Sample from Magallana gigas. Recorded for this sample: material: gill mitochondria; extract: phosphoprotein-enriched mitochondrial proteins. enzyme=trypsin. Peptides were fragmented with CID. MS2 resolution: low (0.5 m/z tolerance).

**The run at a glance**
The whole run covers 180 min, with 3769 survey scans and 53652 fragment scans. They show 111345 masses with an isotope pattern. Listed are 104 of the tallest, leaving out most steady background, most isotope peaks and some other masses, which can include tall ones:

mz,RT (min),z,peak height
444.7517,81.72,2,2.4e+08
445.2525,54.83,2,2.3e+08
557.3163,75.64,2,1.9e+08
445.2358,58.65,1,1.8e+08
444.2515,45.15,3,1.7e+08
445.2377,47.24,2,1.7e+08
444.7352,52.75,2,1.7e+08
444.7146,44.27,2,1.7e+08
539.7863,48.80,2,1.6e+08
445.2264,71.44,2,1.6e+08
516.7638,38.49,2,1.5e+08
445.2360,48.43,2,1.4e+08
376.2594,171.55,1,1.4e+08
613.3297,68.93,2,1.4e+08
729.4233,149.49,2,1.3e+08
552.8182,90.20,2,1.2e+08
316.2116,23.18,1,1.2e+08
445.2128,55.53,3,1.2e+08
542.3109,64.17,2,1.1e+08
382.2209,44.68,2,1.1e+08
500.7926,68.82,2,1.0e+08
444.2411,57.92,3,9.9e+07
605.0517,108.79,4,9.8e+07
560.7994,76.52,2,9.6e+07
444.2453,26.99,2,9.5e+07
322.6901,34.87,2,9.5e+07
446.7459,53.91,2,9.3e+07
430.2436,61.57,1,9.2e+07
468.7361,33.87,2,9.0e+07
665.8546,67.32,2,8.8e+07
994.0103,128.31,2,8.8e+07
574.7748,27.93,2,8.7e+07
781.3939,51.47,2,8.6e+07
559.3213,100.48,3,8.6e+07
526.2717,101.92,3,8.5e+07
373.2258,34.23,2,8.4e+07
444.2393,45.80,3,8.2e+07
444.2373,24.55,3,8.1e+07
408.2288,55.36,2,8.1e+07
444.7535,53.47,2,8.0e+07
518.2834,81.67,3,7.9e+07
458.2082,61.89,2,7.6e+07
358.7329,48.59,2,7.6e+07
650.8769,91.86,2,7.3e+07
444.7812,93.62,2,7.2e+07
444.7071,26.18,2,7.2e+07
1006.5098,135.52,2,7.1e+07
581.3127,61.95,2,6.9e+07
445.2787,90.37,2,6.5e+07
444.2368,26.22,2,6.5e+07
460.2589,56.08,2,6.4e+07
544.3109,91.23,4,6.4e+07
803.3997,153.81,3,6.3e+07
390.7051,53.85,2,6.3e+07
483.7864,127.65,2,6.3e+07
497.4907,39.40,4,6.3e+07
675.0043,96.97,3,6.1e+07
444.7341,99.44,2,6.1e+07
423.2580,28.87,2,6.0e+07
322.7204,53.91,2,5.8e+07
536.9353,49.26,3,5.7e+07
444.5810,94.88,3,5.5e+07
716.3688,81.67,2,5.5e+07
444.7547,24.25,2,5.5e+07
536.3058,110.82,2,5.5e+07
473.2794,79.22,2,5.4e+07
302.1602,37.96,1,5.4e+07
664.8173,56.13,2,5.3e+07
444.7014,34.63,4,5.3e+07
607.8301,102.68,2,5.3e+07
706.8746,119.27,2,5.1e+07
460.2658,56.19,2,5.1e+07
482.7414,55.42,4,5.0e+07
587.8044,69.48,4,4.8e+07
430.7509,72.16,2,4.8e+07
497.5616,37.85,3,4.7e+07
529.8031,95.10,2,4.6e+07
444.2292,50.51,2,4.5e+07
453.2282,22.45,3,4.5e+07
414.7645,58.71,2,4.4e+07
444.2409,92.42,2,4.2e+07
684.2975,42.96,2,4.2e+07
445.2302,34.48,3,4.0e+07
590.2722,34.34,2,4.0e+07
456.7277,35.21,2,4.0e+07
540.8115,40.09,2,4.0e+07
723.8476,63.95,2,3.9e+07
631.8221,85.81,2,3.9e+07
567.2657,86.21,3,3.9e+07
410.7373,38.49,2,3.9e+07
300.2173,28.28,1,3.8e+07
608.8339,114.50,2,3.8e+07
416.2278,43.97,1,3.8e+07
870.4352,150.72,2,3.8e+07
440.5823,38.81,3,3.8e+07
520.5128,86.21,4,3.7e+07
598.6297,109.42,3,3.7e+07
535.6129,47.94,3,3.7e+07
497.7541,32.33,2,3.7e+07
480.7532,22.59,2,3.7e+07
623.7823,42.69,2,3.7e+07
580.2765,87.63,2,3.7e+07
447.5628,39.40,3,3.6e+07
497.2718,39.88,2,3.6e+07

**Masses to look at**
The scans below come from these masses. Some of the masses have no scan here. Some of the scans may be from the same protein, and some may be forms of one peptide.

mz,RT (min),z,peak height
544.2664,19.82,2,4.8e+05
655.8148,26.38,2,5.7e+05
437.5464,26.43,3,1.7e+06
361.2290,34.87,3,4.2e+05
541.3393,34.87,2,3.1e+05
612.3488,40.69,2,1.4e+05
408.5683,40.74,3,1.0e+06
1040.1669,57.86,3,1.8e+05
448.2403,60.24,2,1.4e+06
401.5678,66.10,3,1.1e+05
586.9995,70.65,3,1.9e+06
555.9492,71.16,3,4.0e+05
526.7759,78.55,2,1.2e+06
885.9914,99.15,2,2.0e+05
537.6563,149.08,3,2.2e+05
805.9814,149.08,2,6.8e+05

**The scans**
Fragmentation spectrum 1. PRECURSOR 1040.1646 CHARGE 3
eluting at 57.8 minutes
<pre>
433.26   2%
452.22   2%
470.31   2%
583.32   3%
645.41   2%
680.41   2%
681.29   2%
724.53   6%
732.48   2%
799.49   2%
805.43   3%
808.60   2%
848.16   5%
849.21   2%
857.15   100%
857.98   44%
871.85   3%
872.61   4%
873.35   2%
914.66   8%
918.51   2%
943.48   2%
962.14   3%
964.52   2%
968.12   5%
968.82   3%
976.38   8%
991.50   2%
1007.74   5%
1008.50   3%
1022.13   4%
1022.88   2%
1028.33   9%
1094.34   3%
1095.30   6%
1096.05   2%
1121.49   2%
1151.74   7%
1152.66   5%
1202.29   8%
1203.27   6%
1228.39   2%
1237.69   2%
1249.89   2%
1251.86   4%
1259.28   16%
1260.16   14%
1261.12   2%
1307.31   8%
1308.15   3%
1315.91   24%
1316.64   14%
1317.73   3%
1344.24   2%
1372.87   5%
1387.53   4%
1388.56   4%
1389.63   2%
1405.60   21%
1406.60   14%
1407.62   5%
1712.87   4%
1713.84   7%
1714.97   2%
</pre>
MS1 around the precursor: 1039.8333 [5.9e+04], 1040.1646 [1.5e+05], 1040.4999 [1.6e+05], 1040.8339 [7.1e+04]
Peak labels: 433.26: y4, 645.41: y6, 732.48: y7, 991.50: y10, 808.60: y16++, 1712.87: y17, 857.15: y17++, 914.66: y18++, 1007.74: y20++, 1151.74: y23++, 1202.29: y24++, 1259.28: y25++, 1315.91: y26++, 1372.87: y27++, 1237.69: b25++, 470.31: b5-H2O, 583.32: b6-H2O, 1388.56: b14-H2O
Assignment: SEGTILN[+0.9840]TNSSSVDPPAAQKEGTTSPDSAQK [40%] or SEGTILNTN[+0.9840]SSSVDPPAAQKEGTTSPDSAQK [20%] or SEGTILNTNSSSVDPPAAQKEGTTSPDSAQK via the M+1 peak [20%]

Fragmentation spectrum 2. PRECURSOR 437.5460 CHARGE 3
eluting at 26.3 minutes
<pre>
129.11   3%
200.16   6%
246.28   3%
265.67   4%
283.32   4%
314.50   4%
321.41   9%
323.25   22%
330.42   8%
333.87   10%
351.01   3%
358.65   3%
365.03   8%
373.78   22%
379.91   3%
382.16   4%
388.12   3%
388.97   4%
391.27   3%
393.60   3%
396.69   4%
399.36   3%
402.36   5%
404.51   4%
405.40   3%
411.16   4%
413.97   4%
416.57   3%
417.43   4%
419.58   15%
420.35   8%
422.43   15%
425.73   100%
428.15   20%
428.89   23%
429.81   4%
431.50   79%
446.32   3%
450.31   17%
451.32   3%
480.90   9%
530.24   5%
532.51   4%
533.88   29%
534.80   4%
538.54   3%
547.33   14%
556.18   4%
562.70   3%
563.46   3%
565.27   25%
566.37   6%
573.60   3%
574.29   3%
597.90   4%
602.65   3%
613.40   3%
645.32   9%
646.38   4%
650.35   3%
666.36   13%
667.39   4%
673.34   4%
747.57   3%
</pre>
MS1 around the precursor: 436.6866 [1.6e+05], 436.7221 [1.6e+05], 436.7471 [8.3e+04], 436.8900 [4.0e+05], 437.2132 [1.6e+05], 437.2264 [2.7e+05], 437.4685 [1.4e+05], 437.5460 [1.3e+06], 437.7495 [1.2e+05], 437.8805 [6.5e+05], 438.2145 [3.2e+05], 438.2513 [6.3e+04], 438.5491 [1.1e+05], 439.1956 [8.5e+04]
Peak labels: 246.28: y2, 450.31: y4, 565.27: y5, 666.36: y6, 333.87: y6++, 391.27: y7++, 200.16: b2, 530.24: b5, 645.32: b6, 323.25: b6++, 373.78: b7++, 129.11: y1-H2O, 422.43: b8-H2O++, 547.33: y5-H2O or y10-H2O++, 451.32: y4 M+1, 566.37: y5 M+1, 646.38: b6 M+1, 667.39: y6 M+1
Assignment: AKTNDDTDGFVK [99%]

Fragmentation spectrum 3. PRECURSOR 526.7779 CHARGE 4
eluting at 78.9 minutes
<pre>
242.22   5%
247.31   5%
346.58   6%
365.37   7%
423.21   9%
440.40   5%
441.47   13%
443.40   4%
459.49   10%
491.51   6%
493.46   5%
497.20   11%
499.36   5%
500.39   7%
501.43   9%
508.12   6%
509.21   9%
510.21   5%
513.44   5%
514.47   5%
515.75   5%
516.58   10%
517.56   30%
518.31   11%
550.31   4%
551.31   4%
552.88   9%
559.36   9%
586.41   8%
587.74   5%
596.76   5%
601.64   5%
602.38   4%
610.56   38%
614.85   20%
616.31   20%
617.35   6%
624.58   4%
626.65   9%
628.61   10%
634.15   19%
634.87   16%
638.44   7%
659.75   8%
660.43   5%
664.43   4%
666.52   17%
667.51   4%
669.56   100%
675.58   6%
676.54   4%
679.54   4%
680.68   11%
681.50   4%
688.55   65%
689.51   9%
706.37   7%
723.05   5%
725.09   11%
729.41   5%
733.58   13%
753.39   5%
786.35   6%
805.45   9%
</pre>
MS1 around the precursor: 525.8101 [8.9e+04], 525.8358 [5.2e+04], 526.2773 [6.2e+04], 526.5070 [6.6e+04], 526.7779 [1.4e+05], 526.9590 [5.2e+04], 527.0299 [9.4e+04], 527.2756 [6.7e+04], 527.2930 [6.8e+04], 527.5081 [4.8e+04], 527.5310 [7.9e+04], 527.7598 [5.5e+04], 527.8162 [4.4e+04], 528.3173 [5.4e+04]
Peak labels: 509.21: y9++, 552.88: y10++, 610.56: y11++, 688.55: y13++, 459.49: y13+++, 497.20: y14+++, 616.31: b5, 729.41: b6, 786.35: b7, 680.68: b13++, 617.35: b5 M+1
Assignment: SHYDILGVDSDASLKDIKK [90%]

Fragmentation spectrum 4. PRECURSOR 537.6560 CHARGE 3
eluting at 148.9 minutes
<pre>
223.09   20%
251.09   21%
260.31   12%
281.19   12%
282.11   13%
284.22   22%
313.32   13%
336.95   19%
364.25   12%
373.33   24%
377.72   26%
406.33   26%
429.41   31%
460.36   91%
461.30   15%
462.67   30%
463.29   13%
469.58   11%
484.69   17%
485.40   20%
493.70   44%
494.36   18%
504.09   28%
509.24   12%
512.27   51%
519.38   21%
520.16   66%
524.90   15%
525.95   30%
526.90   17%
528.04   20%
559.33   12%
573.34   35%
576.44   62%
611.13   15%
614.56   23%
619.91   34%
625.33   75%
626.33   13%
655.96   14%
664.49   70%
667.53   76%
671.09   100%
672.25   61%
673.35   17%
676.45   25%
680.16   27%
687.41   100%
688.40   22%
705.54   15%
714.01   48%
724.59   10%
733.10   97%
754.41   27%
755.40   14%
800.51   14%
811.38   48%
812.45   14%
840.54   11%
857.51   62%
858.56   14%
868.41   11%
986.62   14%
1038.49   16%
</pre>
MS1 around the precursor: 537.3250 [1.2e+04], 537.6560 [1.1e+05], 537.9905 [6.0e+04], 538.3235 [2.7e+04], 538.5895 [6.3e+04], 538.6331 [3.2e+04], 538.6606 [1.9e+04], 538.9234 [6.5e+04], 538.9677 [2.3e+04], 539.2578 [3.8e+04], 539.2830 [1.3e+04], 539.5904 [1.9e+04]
Peak labels: 260.31: y2, 373.33: y3, 460.36: y4, 573.34: y5, 687.41: y6, 800.51: y7, 857.51: y8, 429.41: y8++, 986.62: y9, 493.70: y9++, 664.49: y12++, 714.01: y13++, 284.22: b3, 512.27: b5, 625.33: b6, 754.41: b7, 377.72: b7++, 811.38: b8, 406.33: b8++, 462.67: b9++, 1038.49: b10, 520.16: b10++, 576.44: b11++, 619.91: b12++, 676.45: b13++, 733.10: b14++, 840.54: y8-NH3, 667.53: b13-H2O++, 461.30: y4 M+1, 626.33: b6 M+1, 688.40: y6 M+1, 755.40: b7 M+1, 812.45: b8 M+1, 858.56: y8 M+1
Assignment: IAVPMIEGLNLSLLK [99%]

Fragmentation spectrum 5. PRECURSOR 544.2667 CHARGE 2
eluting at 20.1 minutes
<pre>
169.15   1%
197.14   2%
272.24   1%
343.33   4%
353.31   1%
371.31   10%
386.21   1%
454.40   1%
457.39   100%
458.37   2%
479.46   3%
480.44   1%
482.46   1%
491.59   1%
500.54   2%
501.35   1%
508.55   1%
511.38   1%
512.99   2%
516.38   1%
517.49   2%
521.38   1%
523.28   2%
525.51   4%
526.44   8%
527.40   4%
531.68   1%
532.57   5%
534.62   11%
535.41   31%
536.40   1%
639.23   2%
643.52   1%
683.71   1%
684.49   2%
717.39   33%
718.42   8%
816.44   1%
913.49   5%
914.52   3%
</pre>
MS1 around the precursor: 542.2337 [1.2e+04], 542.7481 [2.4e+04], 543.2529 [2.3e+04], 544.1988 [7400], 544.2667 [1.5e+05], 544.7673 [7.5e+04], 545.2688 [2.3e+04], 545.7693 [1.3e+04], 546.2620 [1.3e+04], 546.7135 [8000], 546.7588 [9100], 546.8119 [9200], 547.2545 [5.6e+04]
Peak labels: 717.39: y7, 457.39: y9++, 371.31: b4, 343.33: a4, 535.41: parent-H2O++, 718.42: y7 M+1
Assignment: SSPVPAESDAK [90%]

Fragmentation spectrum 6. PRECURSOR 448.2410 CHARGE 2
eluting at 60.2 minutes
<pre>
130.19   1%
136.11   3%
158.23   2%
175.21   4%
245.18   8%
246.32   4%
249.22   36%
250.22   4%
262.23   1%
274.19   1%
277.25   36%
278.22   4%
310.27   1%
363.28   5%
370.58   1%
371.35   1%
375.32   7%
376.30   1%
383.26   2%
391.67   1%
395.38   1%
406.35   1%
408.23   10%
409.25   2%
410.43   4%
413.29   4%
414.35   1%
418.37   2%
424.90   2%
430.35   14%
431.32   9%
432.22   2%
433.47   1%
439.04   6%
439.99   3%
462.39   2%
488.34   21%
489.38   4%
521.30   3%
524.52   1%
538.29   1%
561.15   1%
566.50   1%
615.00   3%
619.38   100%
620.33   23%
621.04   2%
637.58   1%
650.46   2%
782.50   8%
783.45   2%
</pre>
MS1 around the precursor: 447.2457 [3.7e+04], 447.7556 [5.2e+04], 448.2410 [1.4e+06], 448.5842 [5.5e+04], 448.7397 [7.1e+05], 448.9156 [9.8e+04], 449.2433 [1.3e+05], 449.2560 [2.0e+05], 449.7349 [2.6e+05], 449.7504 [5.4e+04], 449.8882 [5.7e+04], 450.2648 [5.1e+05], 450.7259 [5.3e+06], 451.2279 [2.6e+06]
Peak labels: 175.21: y1, 375.32: y3, 488.34: y4, 619.38: y5, 782.50: y6, 277.25: b2, 408.23: b3, 521.30: b4, 249.22: a2, 136.11: immonium Y, 376.30: y3 M+1, 409.25: b3 M+1, 489.38: y4 M+1, 620.33: y5 M+1, 783.45: y6 M+1
Assignment: IYMIEAR [99%]

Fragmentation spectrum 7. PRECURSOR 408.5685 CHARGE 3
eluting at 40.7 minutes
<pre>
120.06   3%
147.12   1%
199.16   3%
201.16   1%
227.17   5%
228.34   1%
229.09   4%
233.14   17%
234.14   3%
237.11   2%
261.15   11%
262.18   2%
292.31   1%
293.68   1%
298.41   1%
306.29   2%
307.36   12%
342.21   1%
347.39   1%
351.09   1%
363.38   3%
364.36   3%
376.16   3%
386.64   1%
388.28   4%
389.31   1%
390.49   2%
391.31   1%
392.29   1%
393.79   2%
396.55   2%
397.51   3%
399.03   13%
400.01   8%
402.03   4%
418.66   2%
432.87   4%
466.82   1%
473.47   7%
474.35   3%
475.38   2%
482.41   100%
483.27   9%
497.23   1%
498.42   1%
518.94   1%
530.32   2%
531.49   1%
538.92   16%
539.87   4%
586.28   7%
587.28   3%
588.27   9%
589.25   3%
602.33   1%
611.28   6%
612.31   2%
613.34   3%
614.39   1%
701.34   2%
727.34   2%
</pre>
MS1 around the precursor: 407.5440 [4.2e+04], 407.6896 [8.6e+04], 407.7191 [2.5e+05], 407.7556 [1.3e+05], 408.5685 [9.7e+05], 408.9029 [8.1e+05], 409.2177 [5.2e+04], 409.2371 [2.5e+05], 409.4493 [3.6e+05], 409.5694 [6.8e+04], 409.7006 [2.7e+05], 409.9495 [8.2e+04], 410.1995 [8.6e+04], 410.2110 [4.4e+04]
Peak labels: 388.28: y3, 613.34: y5, 307.36: y5++, 727.34: y6, 432.87: y7++, 482.41: y8++, 538.92: y9++, 261.15: b2, 611.28: b5, 306.29: b5++, 233.14: a2, 389.31: y3 M+1, 612.31: b5 M+1, 614.39: y5 M+1
Assignment: FLVHNPQIQK [99%]

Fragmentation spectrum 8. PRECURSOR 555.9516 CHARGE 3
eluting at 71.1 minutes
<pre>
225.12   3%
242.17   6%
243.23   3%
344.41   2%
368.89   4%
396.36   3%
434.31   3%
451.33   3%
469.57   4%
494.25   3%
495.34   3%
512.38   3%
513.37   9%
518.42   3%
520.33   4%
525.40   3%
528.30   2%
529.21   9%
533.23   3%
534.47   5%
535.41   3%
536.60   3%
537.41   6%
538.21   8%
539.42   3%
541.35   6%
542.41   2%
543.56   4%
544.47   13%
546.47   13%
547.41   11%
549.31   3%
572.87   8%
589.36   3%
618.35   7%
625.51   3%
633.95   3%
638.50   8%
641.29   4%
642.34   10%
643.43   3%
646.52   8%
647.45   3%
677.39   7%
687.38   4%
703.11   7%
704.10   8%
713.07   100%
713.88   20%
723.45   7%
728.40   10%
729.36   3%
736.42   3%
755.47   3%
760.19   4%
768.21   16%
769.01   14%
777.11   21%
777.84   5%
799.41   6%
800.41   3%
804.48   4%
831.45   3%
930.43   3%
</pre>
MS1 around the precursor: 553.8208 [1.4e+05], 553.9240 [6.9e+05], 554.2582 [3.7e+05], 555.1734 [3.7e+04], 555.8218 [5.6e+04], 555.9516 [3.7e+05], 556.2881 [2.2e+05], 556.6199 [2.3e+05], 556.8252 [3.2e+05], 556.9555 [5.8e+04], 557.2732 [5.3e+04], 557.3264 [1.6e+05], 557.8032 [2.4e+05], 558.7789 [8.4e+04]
Peak labels: 494.25: y4, 641.29: y5, 728.40: y6, 799.41: y7, 930.43: y8, 633.95: y11++, 677.39: y12++, 713.07: y13++, 777.11: y14++, 242.17: b2, 537.41: b5, 736.42: b7, 513.37: b10++, 768.21: y14-H2O++ or y14-NH3++, 729.36: y6 M+1, 800.41: y7 M+1
Assignment: IQASHAQMASFVFTK [99%]

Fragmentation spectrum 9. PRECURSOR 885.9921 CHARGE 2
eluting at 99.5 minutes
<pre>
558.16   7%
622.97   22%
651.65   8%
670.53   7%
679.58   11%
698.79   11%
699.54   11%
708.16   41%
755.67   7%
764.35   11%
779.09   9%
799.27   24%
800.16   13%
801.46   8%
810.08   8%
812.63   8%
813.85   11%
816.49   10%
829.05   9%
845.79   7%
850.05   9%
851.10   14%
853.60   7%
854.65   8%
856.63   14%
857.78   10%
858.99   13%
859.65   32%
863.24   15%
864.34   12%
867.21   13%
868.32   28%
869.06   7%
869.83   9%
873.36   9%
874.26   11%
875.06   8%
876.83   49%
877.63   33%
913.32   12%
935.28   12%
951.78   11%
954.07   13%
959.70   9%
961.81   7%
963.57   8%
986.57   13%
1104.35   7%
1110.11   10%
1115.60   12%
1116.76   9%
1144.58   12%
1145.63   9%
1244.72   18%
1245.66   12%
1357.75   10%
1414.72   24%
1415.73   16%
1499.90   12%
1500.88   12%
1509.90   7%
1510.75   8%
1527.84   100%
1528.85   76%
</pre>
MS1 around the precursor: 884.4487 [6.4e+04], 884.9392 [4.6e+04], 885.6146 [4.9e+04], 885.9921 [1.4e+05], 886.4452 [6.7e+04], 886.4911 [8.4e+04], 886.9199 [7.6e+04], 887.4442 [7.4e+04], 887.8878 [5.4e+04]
Peak labels: 816.49: b7, 873.36: b8, 986.57: b9, 1115.60: b10, 1244.72: b11, 622.97: b11++, 1357.75: b12, 679.58: b12++, 1414.72: b13, 708.16: b13++, 1527.84: b14, 1509.90: b14-H2O, 1510.75: b14-NH3, 876.83: parent-H2O++, 1116.76: b10 M+1, 1245.66: b11 M+1, 1415.73: b13 M+1, 1528.85: b14 M+1
Assignment: RPFTSNIGLEELGIPK [99%]

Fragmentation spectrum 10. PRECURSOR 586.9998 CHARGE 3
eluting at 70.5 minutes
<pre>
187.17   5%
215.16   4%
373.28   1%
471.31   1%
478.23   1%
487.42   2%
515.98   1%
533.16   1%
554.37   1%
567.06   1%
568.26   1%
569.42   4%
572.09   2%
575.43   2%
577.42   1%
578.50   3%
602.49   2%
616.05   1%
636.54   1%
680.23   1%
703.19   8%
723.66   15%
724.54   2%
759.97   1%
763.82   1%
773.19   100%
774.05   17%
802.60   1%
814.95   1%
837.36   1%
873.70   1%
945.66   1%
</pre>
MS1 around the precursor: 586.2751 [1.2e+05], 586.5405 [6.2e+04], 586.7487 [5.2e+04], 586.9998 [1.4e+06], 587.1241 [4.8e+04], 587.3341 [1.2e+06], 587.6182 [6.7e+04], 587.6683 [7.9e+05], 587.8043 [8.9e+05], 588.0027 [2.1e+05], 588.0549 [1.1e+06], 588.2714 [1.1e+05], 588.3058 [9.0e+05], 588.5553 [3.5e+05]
Peak labels: 723.66: y14++, 773.19: y15++, 215.16: b2
Assignment: TIVSSTGALSLEKVPEK [90%]

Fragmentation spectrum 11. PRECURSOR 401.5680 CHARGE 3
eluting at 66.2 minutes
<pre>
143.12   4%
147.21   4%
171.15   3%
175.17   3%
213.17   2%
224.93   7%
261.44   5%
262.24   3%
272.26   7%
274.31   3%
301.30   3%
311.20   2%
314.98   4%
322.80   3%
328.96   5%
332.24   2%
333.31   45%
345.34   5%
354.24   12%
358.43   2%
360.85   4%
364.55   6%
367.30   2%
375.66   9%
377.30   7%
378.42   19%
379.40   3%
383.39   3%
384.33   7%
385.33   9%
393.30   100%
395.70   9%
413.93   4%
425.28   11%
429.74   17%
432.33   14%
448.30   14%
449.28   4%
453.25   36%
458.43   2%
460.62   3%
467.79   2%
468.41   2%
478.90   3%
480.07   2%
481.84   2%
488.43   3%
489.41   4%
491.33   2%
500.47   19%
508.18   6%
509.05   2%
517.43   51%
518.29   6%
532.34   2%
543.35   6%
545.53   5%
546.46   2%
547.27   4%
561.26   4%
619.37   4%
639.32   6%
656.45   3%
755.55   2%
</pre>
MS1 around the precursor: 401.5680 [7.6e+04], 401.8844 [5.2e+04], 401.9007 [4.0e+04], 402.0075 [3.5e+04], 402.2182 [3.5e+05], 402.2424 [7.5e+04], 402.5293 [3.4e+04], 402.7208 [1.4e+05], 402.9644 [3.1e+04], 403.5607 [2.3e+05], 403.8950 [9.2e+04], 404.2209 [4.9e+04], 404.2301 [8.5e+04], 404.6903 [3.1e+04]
Peak labels: 175.17: y1, 377.30: y3, 448.30: y4, 547.27: y5, 274.31: y5++, 171.15: b2, 543.35: b5, 656.45: b6, 755.55: b7, 378.42: b7++, 395.70: parent-H2O+++, 449.28: y4 M+1
Assignment: IGKFPLVAN[+0.9840]SR [98%]

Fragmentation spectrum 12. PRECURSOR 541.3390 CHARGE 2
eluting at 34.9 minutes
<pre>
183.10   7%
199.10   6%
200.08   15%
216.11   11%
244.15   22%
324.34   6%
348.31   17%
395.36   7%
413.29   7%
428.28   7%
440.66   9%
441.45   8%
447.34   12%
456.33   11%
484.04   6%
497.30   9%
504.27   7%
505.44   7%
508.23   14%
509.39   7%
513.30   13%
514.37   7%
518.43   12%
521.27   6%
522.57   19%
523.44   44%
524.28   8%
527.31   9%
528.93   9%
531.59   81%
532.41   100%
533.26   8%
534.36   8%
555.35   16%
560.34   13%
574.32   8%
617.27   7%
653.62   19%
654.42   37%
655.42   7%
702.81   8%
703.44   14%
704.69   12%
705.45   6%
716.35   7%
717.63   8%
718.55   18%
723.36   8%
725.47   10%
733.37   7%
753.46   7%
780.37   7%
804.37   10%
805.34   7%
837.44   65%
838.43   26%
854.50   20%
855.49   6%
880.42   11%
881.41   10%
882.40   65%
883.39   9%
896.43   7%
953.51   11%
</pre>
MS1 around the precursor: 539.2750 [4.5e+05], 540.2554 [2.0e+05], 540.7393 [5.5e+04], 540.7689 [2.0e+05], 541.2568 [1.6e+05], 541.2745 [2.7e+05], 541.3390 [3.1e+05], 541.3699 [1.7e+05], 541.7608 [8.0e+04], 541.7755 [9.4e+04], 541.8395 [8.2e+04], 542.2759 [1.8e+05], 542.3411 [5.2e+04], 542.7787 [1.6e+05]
Peak labels: 456.33: y4, 555.35: y5, 654.42: y6, 725.47: y7, 854.50: y8, 953.51: y9, 428.28: b4, 527.31: b5, 837.44: y8-NH3, 200.08: a2, 532.41: parent-H2O++, 655.42: y6 M+1, 838.43: y8-NH3 M+1, 855.49: y8 M+1
Assignment: KVEAVVAPIR [99%]

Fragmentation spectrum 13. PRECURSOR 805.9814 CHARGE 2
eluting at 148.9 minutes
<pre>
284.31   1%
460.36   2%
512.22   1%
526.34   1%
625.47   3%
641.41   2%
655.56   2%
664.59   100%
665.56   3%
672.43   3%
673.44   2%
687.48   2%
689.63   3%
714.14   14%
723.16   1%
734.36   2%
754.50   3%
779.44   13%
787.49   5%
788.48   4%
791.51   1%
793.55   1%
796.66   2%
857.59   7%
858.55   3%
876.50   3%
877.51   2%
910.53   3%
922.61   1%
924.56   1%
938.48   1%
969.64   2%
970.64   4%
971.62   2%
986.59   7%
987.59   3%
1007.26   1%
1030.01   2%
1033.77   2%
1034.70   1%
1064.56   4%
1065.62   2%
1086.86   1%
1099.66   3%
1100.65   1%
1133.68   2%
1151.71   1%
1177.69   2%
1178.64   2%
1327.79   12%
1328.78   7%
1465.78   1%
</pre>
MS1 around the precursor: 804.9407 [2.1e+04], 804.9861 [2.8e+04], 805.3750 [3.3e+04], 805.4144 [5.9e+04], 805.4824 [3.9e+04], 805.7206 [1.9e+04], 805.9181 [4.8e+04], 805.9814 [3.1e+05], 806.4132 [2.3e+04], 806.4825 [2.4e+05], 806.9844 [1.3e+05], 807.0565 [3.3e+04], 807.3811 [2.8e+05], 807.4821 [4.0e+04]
Same neutral mass as scan 4, at another charge and at about the same time. Recurring here: that scan's b6, b7, y4, y6, y8, y9, y12++ and y13++.
Peak labels: 460.36: y4, 687.48: y6, 857.59: y8, 986.59: y9, 1099.66: y10, 1327.79: y12, 664.59: y12++, 714.14: y13++, 625.47: b6, 754.50: b7, 924.56: b9, 1151.71: b11, 969.64: y9-NH3, 1133.68: b11-H2O, 858.55: y8 M+1, 987.59: y9 M+1, 1100.65: y10 M+1, 1328.78: y12 M+1
Assignment: IAVPMIEGLNLSLLK [99%]

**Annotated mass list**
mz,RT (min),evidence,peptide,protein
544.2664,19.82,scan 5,SSPVPAESDAK,Extended synaptotagmin-2 (A0A8W8NU13)
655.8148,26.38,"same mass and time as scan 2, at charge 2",AKTNDDTDGFVK,Dihydrolipoyl dehydrogenase (A0A8W8LVQ0)
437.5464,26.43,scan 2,AKTNDDTDGFVK,Dihydrolipoyl dehydrogenase (A0A8W8LVQ0)
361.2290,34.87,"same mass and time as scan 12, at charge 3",KVEAVVAPIR,Protein kinase domain-containing protein (A0A8W8MD73)
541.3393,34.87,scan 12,KVEAVVAPIR,Protein kinase domain-containing protein (A0A8W8MD73)
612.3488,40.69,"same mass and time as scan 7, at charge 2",FLVHNPQIQK,Extended synaptotagmin-2 (A0A8W8NU13)
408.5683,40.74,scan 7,FLVHNPQIQK,Extended synaptotagmin-2 (A0A8W8NU13)
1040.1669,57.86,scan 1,SEGTILN[+0.9840]TNSSSVDPPAAQKEGTTSPDSAQK (modification uncertain),Extended synaptotagmin-2 (A0A8W8NU13)
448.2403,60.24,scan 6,IYMIEAR,Extended synaptotagmin-2 (A0A8W8NU13)
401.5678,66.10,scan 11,IGKFPLVAN[+0.9840]SR,Dihydrolipoyl dehydrogenase (A0A8W8LVQ0)
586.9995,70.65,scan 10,TIVSSTGALSLEKVPEK,Dihydrolipoyl dehydrogenase (A0A8W8LVQ0)
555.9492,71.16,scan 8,IQASHAQMASFVFTK,Extended synaptotagmin-2 (A0A8W8NU13)
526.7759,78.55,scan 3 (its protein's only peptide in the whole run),SHYDILGVDSDASLKDIKK,J domain-containing protein (A0A8W8HP98) (rests on one peptide)
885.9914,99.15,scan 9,RPFTSNIGLEELGIPK,Dihydrolipoyl dehydrogenase (A0A8W8LVQ0)
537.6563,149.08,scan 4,IAVPMIEGLNLSLLK,Extended synaptotagmin-2 (A0A8W8NU13)
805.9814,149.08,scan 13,IAVPMIEGLNLSLLK,Extended synaptotagmin-2 (A0A8W8NU13)

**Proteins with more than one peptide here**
- Scans 1, 4, 5, 6, 7, 8 and 13: 6 peptides of Extended synaptotagmin-2 (A0A8W8NU13, Magallana gigas). These scans cover residues 133-147, 271-285, 295-301, 490-499, 573-603 and 661-671 of its 822 residues.
- Scans 2, 9, 10 and 11: 4 peptides of Dihydrolipoyl dehydrogenase (A0A8W8LVQ0, Magallana gigas). These scans cover residues 191-207, 307-322 and 409-431 of its 500 residues.